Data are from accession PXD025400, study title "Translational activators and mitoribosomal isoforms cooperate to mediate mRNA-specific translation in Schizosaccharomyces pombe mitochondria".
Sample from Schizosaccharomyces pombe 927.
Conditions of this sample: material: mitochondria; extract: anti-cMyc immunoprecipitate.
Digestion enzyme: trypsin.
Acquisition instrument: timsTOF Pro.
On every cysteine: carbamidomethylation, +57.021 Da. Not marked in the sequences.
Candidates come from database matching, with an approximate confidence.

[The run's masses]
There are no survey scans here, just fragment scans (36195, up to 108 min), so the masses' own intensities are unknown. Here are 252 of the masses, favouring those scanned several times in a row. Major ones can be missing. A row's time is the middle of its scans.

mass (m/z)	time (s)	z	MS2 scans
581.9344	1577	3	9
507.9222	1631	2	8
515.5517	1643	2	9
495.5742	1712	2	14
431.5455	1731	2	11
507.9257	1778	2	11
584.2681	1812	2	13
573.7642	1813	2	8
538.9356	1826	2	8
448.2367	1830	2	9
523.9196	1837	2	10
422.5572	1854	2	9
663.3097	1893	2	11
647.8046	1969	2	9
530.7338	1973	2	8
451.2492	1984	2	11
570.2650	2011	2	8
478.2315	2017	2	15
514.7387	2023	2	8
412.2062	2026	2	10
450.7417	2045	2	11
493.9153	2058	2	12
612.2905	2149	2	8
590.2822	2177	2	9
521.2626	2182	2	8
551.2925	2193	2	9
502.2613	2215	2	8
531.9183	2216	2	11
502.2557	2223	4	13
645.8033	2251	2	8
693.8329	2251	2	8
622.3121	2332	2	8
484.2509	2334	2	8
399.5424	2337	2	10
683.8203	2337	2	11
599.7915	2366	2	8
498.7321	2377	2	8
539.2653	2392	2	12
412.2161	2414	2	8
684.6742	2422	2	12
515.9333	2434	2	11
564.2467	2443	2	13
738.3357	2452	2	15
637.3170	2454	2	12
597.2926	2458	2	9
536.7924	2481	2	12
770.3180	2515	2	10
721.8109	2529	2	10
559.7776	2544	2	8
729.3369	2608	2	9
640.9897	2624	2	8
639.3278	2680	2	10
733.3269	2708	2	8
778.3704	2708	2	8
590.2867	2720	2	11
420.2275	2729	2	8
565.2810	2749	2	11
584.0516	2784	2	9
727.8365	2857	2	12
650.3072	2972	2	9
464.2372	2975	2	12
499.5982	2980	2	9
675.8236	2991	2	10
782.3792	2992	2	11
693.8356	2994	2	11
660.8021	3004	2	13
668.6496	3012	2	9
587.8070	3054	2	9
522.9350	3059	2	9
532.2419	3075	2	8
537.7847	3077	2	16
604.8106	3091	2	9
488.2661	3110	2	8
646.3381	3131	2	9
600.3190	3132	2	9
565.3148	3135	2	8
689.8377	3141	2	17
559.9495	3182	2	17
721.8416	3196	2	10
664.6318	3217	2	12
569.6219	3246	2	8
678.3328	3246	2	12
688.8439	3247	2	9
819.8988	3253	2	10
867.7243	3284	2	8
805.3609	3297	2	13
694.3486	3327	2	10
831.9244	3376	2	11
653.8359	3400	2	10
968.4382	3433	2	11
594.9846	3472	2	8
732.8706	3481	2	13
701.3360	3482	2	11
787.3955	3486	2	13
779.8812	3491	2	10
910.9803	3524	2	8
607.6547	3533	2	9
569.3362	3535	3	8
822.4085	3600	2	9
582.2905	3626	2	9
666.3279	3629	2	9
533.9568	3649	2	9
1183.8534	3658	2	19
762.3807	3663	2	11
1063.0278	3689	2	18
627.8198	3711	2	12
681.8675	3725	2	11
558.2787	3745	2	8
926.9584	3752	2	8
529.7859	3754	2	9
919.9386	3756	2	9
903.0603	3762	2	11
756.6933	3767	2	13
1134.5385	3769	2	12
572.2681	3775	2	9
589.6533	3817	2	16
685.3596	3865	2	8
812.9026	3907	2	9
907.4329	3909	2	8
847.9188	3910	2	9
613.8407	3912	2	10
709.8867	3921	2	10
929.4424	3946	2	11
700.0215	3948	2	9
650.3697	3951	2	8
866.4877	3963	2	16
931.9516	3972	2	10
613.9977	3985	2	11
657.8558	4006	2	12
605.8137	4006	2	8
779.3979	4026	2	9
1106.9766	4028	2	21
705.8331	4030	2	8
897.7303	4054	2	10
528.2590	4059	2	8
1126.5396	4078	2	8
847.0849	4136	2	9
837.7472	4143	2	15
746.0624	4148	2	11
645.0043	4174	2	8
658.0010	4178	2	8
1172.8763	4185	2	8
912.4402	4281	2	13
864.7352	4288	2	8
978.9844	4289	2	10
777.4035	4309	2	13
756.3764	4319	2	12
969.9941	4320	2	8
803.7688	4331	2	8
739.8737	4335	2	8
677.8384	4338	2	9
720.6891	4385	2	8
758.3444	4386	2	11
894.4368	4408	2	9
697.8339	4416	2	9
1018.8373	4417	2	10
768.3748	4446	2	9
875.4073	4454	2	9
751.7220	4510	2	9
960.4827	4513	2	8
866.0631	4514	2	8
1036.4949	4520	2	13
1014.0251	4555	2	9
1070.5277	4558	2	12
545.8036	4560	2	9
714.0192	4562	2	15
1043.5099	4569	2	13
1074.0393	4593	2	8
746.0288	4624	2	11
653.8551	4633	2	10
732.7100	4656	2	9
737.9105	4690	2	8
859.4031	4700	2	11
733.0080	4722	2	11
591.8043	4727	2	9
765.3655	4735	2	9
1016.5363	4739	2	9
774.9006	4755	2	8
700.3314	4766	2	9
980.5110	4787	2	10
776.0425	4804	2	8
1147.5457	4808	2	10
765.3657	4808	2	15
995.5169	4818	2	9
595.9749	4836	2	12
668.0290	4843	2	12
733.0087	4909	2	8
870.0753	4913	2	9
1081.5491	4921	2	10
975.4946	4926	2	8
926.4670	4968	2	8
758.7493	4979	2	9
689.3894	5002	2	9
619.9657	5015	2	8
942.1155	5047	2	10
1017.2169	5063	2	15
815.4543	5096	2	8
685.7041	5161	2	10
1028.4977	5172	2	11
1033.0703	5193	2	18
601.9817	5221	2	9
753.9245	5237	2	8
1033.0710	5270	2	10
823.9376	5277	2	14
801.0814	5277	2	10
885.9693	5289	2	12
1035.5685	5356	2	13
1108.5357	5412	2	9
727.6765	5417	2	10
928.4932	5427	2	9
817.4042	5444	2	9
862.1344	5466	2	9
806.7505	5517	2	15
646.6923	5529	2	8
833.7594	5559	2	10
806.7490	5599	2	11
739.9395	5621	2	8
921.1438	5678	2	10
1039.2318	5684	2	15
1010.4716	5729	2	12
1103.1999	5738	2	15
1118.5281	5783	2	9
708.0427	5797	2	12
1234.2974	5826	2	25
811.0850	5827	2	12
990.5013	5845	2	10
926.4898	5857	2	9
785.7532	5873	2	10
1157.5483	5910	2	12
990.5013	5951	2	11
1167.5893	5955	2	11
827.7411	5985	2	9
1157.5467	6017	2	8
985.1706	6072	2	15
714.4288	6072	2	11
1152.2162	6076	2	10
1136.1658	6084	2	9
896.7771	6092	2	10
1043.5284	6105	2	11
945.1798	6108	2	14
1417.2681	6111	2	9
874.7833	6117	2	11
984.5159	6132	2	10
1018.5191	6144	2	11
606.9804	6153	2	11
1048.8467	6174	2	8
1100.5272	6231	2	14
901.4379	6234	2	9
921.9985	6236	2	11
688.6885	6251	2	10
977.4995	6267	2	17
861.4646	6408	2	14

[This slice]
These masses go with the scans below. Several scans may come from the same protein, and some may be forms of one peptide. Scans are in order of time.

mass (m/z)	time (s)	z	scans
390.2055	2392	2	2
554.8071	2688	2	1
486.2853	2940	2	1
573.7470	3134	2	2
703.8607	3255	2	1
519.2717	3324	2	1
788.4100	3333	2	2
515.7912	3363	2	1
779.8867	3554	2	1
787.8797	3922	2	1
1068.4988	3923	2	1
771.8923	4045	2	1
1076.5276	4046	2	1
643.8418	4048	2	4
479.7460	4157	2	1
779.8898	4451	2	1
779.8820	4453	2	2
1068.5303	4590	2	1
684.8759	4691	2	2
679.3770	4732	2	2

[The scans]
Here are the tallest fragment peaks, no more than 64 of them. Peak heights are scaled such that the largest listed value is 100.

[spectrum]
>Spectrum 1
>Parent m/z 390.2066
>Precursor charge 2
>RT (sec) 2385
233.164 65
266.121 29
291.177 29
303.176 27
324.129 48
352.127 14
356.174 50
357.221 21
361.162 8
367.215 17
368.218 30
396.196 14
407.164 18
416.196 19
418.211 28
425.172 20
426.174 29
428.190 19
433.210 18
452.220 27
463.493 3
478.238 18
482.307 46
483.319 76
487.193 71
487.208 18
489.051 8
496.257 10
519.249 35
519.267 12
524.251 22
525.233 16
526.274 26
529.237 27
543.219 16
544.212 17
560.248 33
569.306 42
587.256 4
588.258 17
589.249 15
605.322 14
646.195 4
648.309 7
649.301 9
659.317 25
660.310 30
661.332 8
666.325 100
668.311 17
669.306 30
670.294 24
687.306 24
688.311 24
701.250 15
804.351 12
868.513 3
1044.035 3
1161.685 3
What each peak is:
y3 +AGR 303.176
y4 +D 418.211
y5 +T 519.249
y6 +F 666.325
y6-H2O 648.309
y6-NH3 649.301
a2 233.164
Peptide candidates:
  LFTDAGR, probability 0.98

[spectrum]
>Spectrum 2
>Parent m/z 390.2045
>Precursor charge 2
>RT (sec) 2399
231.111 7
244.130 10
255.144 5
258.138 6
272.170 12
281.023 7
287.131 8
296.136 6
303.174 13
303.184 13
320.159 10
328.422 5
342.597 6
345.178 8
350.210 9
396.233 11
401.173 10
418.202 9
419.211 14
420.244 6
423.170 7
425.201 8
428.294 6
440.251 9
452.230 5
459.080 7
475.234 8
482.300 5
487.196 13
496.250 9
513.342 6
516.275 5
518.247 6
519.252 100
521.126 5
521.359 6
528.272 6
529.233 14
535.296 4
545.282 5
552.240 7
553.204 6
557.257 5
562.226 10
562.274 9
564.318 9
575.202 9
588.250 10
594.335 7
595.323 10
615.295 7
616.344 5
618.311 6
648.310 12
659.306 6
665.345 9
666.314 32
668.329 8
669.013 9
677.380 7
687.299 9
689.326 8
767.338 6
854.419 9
The same precursor as scan 1 and at about the same time. Recurring here: scan 1's y3, y4, y5 and y6.
What each peak is:
y3 +AGR 303.174
y4 +D 418.202
y5 +T 519.252
y6 +F 666.314
y4-NH3 401.173
y6-H2O 648.310
Peptide candidates:
  LFTDAGR, probability 0.98

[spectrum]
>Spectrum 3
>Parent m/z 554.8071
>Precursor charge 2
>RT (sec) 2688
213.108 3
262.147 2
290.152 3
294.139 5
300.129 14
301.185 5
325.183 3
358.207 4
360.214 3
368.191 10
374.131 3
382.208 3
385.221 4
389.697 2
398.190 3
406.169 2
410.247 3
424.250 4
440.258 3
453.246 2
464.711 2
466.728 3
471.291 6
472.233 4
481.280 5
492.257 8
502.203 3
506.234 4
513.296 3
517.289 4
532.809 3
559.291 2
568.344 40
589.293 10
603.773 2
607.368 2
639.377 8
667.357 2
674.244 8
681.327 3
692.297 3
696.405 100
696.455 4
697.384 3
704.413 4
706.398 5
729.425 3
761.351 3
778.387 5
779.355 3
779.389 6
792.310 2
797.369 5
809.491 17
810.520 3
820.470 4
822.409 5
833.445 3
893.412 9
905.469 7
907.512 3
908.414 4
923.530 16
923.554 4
What each peak is:
y3 +GPK 301.185
y4 +G 358.207
y5 +L 471.291
y6 +P 568.344
y7 +A 639.377
y8 +G 696.405
y9 +I 809.491
y10 +N 923.530
b3 +GQN 300.129
Peptide candidates:
  GQNIGAPLGGPK, probability 0.99

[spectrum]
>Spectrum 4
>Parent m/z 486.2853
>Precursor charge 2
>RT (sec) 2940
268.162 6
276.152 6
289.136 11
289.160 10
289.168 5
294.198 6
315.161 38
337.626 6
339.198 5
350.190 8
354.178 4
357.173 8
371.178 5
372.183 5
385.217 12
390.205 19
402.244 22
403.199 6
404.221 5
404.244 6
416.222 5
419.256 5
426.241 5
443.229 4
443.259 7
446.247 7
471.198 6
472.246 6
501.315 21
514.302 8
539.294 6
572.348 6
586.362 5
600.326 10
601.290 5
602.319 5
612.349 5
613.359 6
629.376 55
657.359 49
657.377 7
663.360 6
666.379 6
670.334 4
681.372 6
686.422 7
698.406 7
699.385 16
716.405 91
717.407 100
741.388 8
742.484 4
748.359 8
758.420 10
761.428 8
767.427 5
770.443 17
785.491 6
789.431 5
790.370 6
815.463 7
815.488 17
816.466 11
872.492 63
What each peak is:
y2 +NR 289.160
y3 +L 402.244
y4 +V 501.315
y5 +Q 629.376
y6 +S 716.405
y7 +V 815.463
y8 +G 872.492
y3-NH3 385.217
y5-NH3 612.349
y6-H2O 698.406
y6-NH3 699.385
y6-NH3^2 350.190
b7-NH3 666.379
Peptide candidates:
  VGVSQVLNR, probability 0.99

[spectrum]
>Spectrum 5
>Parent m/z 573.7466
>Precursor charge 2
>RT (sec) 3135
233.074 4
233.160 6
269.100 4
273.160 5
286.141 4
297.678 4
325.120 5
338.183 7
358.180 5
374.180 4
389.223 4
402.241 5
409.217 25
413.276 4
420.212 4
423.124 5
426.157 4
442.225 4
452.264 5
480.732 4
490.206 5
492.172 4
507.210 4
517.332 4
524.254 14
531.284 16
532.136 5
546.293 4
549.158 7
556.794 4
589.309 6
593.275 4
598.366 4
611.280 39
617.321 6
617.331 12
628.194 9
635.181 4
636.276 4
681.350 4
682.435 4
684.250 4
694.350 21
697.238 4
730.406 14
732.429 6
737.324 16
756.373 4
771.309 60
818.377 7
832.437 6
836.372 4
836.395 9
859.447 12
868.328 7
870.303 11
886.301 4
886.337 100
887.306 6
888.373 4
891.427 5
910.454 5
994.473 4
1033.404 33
What each peak is:
y2 +YR 338.183
y3 +A 409.217
y5 +SD 611.280
y6 +C 771.309
y7 +D 886.337
y8 +F 1033.404
y5-H2O 593.275
y7-H2O 868.328
b3-H2O 358.180
Peptide candidates:
  LFDCSDAYR, probability 0.99

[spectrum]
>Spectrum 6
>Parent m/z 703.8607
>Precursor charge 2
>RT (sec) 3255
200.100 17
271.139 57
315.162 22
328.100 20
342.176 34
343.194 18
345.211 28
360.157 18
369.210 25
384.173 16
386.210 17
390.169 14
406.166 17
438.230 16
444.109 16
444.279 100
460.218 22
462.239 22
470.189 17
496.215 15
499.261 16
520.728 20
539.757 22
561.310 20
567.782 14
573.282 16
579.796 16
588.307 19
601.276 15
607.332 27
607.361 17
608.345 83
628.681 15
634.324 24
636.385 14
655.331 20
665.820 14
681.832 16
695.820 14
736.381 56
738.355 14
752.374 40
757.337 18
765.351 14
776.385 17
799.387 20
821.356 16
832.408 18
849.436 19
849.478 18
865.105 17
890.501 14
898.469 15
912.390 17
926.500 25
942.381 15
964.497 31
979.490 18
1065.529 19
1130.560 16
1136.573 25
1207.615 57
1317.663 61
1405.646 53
What each peak is:
y4 444.279
y5 +Y 607.332
y6 +E 736.381
y7 +L 849.478
y8 +D 964.497
y9 +T 1065.529
y10 +A 1136.573
y11 +A 1207.615
b2 +AQ 200.100
b3 +A 271.139
b4 +A 342.176
y12-H2O 1317.663
Peptide candidates:
  AQAATDLEYPVTK, probability 0.99

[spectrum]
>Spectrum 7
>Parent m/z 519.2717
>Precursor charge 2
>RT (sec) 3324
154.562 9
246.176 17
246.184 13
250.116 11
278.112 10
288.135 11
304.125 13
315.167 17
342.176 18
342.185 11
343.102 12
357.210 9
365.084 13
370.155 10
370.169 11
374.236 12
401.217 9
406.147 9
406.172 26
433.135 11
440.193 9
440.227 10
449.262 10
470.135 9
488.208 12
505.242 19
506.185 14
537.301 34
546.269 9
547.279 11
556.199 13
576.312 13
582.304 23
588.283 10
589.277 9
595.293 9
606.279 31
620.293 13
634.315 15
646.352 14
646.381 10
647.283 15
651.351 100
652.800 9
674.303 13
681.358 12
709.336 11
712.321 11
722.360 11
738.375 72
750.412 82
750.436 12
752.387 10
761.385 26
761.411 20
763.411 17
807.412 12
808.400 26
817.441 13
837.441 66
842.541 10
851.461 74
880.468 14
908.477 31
What each peak is:
y2 +VK 246.184
y3 +Q 374.236
y4 +Y 537.301
y5 +N 651.351
y6 +V 750.412
y7 +T 851.461
b2 +WT 288.135
y3-NH3 357.210
y5-NH3 634.315
b5-NH3 647.283
int TVN 315.167
int NYQ 406.172
int VNYQ 505.242
Peptide candidates:
  WTVNYQVK, probability 0.99
Apparently also in the isolation window: MAVGYELTR (2+), giving y5 681.358, y6 738.375, y7 837.441, y8 908.477

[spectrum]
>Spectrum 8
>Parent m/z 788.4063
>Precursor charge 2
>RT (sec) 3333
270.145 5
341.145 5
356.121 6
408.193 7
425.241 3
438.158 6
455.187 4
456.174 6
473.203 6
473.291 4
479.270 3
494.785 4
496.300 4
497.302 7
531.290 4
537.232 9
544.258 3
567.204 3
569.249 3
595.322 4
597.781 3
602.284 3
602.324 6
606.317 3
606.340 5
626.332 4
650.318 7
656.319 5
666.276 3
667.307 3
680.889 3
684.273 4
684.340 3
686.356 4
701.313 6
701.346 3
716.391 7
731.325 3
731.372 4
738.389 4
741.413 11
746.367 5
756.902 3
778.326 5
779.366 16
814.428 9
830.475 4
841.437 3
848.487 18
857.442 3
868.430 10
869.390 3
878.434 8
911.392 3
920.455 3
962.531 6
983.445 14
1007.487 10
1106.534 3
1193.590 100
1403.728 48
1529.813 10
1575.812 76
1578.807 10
What each peak is:
y4 473.291
y5 +E 602.324
y6 +E 731.372
y7 +H 868.430
y8 +D 983.445
y10 +PL 1193.590
y12 +PI 1403.728
b3 +TAP 270.145
b13^2 701.346
prec 1575.812
Peptide candidates:
  TAPIPLDHEELGQR, probability 0.99

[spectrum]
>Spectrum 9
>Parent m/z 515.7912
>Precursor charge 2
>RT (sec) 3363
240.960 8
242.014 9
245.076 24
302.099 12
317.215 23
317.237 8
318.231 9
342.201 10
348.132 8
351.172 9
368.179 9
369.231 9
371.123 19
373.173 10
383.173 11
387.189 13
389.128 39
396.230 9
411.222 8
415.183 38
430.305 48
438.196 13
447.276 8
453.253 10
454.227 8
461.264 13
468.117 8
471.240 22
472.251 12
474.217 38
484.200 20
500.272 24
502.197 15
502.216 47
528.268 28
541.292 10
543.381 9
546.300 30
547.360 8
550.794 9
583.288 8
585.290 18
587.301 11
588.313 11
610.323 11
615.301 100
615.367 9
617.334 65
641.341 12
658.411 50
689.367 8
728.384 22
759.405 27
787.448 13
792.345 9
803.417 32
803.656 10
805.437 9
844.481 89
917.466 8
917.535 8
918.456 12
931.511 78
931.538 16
What each peak is:
y3 +IGK 317.215
y4 +I 430.305
y5 +I 543.381
y6 +D 658.411
y7 +E 787.448
y8 +G 844.481
y9 +S 931.511
b4 373.173
int GED 302.099
int DII 342.201
int SGED 389.128
int GEDI 415.183
Peptide candidates:
  VSGEDIIIGK, probability 0.99

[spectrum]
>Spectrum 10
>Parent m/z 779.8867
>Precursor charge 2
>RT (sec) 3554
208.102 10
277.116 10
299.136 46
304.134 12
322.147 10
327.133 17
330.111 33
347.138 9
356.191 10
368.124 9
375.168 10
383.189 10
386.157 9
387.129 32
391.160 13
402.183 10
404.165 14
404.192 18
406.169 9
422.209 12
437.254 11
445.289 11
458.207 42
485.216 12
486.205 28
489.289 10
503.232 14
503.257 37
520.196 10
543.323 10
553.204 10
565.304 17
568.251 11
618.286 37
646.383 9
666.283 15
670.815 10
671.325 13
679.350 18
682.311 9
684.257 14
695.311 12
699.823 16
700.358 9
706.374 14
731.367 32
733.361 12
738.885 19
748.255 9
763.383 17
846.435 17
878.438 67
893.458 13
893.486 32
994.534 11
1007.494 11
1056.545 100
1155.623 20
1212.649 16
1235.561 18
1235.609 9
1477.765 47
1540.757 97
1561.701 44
What each peak is:
y4 565.304
y5 +N 679.350
y7 +LT 893.486
y8 +Y 1056.545
y9 +V 1155.623
y10 +G 1212.649
b3 +QAM(+15.99) 347.138
b4 +G 404.165
b5 +V 503.232
b6 +Y 666.283
y6-NH3 763.383
y11-H2O^2 671.325
b3-NH3 330.111
b4-NH3 387.129
b5-H2O 485.216
b5-NH3 486.205
int M(+15.99)GV 304.134
int AM(+15.99)GV 375.168
int NYQ 406.169
Peptide candidates:
  QAM(+15.99)GVYLTNYQVR, probability 0.99

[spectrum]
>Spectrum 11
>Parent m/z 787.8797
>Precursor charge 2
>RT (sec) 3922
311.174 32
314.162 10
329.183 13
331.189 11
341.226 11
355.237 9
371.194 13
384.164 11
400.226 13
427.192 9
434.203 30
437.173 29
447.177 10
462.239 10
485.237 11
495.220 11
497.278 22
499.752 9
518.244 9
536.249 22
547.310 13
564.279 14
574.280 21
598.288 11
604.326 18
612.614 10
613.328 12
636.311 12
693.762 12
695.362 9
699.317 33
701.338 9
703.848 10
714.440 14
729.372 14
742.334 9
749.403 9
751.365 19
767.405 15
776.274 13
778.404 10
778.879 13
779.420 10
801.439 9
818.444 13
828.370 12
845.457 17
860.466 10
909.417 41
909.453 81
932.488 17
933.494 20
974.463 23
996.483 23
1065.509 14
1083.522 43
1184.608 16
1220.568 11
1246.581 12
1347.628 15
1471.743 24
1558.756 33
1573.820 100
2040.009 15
What each peak is:
y4 536.249
y5 +Y 699.317
y7 +PL 909.453
y8 +S 996.483
y9 +S 1083.522
y10 +Y 1246.581
y11 +T 1347.628
b3 +NLT 329.183
y4-H2O 518.244
y7-CH4SO 845.457
y8-CH4SO 932.488
y9-H2O 1065.509
b3-H2O 311.174
prec-H2O^2 778.879
Peptide candidates:
  NLTYSSPLYVDM(+15.99)R, probability 0.99

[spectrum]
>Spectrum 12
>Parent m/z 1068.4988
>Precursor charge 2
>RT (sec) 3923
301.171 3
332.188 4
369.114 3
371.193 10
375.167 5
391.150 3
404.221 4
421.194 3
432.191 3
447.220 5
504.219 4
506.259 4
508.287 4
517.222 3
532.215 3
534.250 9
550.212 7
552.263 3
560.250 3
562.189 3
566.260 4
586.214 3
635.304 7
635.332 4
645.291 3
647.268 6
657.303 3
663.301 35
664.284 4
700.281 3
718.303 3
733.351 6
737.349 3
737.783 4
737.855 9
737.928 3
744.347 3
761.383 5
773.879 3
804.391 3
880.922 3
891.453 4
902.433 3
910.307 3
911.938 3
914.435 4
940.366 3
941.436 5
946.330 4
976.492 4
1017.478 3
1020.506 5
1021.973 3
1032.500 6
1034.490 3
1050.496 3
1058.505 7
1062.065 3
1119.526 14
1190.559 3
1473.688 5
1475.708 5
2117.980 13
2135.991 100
What each peak is:
y3 +NAK 332.188
y4 +D 447.220
y10 1032.500
y11 +S 1119.526
y12 +A 1190.559
y14 +PW 1473.688
y14^2 737.349
b3 +IEQ 371.193
b4 +Y 534.250
b5 +E 663.301
b8 +PWA 1017.478
b4-NH3 517.222
b5-H2O 645.291
a4 506.259
a5 635.304
prec 2135.991
int EQYE 550.212
Peptide candidates:
  IEQYEPWASGSQAEIDNAK, probability 0.90

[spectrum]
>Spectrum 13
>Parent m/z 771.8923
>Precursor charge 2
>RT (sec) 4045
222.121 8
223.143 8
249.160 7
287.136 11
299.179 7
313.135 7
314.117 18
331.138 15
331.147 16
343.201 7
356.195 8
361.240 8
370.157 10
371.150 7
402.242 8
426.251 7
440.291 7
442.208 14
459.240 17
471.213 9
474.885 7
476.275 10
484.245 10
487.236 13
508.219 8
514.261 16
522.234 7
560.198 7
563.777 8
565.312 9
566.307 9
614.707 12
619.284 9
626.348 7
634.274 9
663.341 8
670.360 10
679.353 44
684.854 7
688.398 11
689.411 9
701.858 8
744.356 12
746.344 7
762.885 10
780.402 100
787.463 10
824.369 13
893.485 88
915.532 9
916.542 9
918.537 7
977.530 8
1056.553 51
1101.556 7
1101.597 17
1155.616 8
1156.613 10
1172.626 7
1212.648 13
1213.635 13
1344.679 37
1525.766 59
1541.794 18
Against scan 10, this peptide measures about 15.99 Da lighter. The peaks in common include that scan's y4, y5, y7, y8, y9 and y10. Moved by the same mass: scan 10's b3 to 331.147, b5 to 487.236.
What each peak is:
y3 +QVR 402.242
y4 +Y 565.312
y5 +N 679.353
y6 +T 780.402
y7 +L 893.485
y8 +Y 1056.553
y9 +V 1155.616
y10 +G 1212.648
b3 +QAM 331.147
b5 +GV 487.236
y11-H2O^2 663.341
b3-H2O 313.135
b3-NH3 314.117
b4-H2O 370.157
a5 459.240
prec-H2O^2 762.885
y9+i 1156.613
Peptide candidates:
  QAMGVYLTNYQVR, probability 0.99

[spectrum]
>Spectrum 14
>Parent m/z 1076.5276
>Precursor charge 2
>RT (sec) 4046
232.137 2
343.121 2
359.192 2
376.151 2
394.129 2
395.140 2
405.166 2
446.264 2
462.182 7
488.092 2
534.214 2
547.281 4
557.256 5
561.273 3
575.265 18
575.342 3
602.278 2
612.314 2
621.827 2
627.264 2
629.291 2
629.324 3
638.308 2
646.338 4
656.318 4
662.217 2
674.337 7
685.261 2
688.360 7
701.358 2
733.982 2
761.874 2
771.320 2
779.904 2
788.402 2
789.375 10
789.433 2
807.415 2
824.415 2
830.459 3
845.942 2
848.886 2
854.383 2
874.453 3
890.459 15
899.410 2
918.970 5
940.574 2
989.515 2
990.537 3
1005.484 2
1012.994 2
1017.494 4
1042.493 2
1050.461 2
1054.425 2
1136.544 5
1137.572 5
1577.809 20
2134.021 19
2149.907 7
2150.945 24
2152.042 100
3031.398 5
What each peak is:
y4 446.264
y6 +NQ 688.360
y8 +TT 890.459
y9 +V 989.515
y10 +M(+15.99) 1136.544
y14 1577.809
y15^2 +I 845.942
y16^2 +G 874.453
b4 405.166
b5 +G 462.182
b6 +I 575.265
b7 +V 674.337
b8 +D 789.375
b6-H2O 557.256
b7-H2O 656.318
b9-H2O 899.410
a7 646.338
prec 2152.042
Peptide candidates:
  STESGIVDQVM(+15.99)VTTNQEGLK, probability 0.99

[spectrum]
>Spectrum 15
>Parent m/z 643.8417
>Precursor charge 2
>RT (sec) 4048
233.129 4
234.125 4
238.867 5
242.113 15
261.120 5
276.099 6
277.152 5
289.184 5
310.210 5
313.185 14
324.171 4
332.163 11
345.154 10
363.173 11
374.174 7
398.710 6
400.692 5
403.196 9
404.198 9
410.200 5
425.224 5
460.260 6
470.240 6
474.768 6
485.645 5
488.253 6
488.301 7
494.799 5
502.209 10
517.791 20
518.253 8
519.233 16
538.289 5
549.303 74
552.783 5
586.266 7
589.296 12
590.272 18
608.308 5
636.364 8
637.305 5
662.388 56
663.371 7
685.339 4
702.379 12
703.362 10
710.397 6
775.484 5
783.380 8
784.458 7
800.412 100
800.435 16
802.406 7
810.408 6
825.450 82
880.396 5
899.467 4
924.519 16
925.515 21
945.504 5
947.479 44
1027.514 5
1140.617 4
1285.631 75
What each peak is:
y3 +AAK 289.184
y5 +PY 549.303
y6 +L 662.388
y7 +Y 825.450
y8 +V 924.519
b3-H2O 345.154
int PYA 332.163
int PYAA 403.196
Peptide candidates:
  FSQVYLPYAAK, probability 0.99

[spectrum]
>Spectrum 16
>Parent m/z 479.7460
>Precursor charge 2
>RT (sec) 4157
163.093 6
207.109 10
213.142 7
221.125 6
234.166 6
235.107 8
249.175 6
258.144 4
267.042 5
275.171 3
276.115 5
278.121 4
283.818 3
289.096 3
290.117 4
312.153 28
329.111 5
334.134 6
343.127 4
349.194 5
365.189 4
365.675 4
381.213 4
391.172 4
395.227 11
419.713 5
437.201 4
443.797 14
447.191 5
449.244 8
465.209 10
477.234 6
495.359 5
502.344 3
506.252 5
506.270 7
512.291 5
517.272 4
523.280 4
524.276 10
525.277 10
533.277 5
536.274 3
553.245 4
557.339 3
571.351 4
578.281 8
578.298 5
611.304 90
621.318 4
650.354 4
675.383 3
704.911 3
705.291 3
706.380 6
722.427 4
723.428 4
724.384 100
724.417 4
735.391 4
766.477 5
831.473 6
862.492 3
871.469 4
What each peak is:
y3 +FTK 395.227
y4 +E 524.276
y5 +S 611.304
y6 +L 724.384
y7 +F 871.469
b2 +SF 235.107
y4-H2O 506.252
y6-H2O 706.380
a2 207.109
int FLSE 477.234
Peptide candidates:
  SFLSEFTK, probability 0.99

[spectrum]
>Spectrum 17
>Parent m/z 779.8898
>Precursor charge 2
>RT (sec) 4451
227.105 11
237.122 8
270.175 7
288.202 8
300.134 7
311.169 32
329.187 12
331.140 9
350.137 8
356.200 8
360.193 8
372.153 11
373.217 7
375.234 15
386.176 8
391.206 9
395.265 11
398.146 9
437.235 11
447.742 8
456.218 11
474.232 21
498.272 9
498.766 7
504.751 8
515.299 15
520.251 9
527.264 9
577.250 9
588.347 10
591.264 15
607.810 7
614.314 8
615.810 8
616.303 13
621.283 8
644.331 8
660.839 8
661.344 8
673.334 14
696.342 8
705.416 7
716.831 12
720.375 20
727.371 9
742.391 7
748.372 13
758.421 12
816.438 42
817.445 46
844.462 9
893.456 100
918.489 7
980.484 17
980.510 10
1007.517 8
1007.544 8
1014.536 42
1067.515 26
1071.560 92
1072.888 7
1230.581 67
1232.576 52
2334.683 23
Relative to scan 11, the neutral mass is about 15.98 Da lighter. Shared peaks include that scan's b3. Moved by the same mass: that scan's y7 to 893.456, y8 to 980.484, y10 to 1230.581.
What each peak is:
y4 520.251
y7 +PLY 893.456
y8 +S 980.484
y9 +S 1067.515
y10 +Y 1230.581
b3 +NLT 329.187
b3-H2O 311.169
b4-H2O 474.232
Peptide candidates:
  NLTYSSPLYVDMR, probability 0.90
Apparently also in the isolation window: VLICGPTPMVNSLR (2+), giving y2 288.202, y3 375.234, y5 588.347, y7 816.438, y9 1014.536, y10 1071.560

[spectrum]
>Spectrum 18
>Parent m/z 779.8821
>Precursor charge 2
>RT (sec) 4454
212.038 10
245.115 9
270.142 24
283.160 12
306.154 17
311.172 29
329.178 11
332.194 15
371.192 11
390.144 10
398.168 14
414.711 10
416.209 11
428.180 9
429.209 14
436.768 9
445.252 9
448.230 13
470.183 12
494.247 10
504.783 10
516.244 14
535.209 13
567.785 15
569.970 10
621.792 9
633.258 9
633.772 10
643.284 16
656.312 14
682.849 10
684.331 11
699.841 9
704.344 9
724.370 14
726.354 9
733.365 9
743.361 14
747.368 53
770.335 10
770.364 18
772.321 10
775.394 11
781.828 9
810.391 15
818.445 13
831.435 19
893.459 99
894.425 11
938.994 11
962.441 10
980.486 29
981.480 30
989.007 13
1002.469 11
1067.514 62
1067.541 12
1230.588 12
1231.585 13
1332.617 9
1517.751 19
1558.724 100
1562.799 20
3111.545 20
Same precursor as scan 17 and at about the same time. Recurring here: that scan's b3, y7, y8, y9 and y10.
What each peak is:
y2 +MR 306.154
y7 893.459
y8 +S 980.486
y9 +S 1067.514
y10 +Y 1230.588
b3 +NLT 329.178
b3-H2O 311.172
y10+i 1231.585
Peptide candidates:
  NLTYSSPLYVDMR, probability 0.90

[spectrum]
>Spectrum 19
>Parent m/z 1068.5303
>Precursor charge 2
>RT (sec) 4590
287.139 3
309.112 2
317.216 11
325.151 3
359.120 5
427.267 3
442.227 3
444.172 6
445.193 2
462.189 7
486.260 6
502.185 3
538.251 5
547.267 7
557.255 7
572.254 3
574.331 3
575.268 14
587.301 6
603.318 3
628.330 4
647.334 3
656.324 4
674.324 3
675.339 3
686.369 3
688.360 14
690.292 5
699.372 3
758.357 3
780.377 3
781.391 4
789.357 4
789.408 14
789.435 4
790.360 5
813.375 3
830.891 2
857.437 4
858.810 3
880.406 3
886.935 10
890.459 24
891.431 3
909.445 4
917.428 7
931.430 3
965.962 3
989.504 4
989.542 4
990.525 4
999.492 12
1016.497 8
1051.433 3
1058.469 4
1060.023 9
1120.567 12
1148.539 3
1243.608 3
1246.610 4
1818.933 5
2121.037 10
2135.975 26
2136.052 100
Compared with scan 14, the neutral mass is about 15.99 Da lighter. Recurring here: that scan's b5, b6, b7, b8, y6 and y8. Shifted by that mass: that scan's y10 to 1120.567.
What each peak is:
y3 +GLK 317.216
y5 +QE 574.331
y6 +N 688.360
y7 +T 789.408
y8 +T 890.459
y9 +V 989.542
y10 +M 1120.567
y14^2 781.391
y17 +SGI 1818.933
b5 462.189
b6 +I 575.268
b7 +V 674.324
b8 +D 789.357
b9 +Q 917.428
b10 +V 1016.497
b12 +MV 1246.610
y16-H2O^2 857.437
y18-NH3^2 965.962
b5-H2O 444.172
b6-H2O 557.255
b7-H2O 656.324
prec-NH3^2 1060.023
prec 2136.052
int VDQV 442.227
Peptide candidates:
  STESGIVDQVMVTTNQEGLK, probability 0.99

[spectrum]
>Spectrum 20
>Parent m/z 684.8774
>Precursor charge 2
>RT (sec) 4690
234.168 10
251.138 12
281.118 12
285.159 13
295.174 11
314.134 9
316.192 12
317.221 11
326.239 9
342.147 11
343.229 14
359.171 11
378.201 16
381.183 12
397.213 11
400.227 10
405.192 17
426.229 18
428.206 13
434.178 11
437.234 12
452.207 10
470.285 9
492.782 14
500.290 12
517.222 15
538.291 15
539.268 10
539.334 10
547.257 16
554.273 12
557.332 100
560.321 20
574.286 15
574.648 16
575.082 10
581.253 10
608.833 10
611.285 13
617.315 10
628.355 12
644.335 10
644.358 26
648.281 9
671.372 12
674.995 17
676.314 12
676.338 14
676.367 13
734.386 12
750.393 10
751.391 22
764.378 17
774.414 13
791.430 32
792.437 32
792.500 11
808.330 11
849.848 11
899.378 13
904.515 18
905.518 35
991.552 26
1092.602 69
What each peak is:
y5 557.332
y6 +S 644.358
y7 +F 791.430
y8 +L 904.515
y9 +S 991.552
y10 +T 1092.602
b3 +LYT 378.201
y7-NH3 774.414
y10-NH3^2 538.291
prec-NH3^2 676.367
int SPE 314.134
y7+i 792.437
Peptide candidates:
  LYTSLFSPEIAK, probability 0.99

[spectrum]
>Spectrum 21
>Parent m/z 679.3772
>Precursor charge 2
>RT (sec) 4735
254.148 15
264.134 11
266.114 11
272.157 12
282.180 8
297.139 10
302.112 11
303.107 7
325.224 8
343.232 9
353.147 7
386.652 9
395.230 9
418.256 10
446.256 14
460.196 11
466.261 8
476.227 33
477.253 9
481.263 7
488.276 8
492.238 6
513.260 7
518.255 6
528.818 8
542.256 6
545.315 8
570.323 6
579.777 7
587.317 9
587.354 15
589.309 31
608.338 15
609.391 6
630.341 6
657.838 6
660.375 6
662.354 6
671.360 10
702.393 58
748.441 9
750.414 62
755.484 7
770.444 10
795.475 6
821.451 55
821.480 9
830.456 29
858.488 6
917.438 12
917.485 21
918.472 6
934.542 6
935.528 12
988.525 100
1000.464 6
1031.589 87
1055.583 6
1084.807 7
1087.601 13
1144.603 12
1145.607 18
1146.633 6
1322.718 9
What each peak is:
y4 488.276
y5 +V 587.354
y6 +Y 750.414
y7 +A 821.451
y8 +I 934.542
y9 +P 1031.589
b7 608.338
y5-NH3 570.323
int PIA 282.180
int PSPI 395.230
Peptide candidates:
  AAPSPIAYVAEIR, probability 0.99
Apparently also in the isolation window: TLGVASQLIWDR (2+), giving y3 476.227, y4 589.309, y5 702.393, b8 770.444, y6 830.456, y7 917.485, y8 988.525, y10 1144.603

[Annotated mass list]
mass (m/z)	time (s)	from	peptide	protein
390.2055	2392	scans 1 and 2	LFTDAGR	rpb2
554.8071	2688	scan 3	GQNIGAPLGGPK	mbf1
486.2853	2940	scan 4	VGVSQVLNR	rpb2
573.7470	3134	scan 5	LFDCSDAYR	rpb2
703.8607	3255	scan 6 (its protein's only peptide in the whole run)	AQAATDLEYPVTK	SPBC17D11.08 (rests on one peptide)
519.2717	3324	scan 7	WTVNYQVK	vps901
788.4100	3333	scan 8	TAPIPLDHEELGQR	rpb2
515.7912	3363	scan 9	VSGEDIIIGK	rpb2
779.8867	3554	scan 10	QAM(+15.99)GVYLTNYQVR	rpb2
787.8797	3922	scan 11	NLTYSSPLYVDM(+15.99)R	rpb2
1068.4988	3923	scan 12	IEQYEPWASGSQAEIDNAK	vps901
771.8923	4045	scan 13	QAMGVYLTNYQVR	rpb2
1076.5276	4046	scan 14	STESGIVDQVM(+15.99)VTTNQEGLK	rpb2
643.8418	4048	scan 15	FSQVYLPYAAK	rpb2
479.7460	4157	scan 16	SFLSEFTK	vps901
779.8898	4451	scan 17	NLTYSSPLYVDMR	rpb2
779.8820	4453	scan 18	NLTYSSPLYVDMR	rpb2
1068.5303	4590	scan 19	STESGIVDQVMVTTNQEGLK	rpb2
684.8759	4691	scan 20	LYTSLFSPEIAK	vps901
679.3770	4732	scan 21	AAPSPIAYVAEIR	rpb2

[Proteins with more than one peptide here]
- Scans 1, 2, 4, 5, 8, 9, 10, 11, 13, 14, 15, 17, 18, 19 and 21: 10 peptides of DNA-directed RNA polymerase II subunit RPB2 (rpb2, Q02061). These scans cover residues 108-120, 214-226, 463-471, 612-618, 765-777, 894-917, 932-951, 1140-1148 and 1179-1189 of its 1210 residues.
- Scans 7, 12, 16 and 20: 4 peptides of Vacuolar protein sorting-associated protein vps901 (vps901, O74396). These scans cover residues 136-143, 146-153, 166-184 and 195-206 of its 572 residues.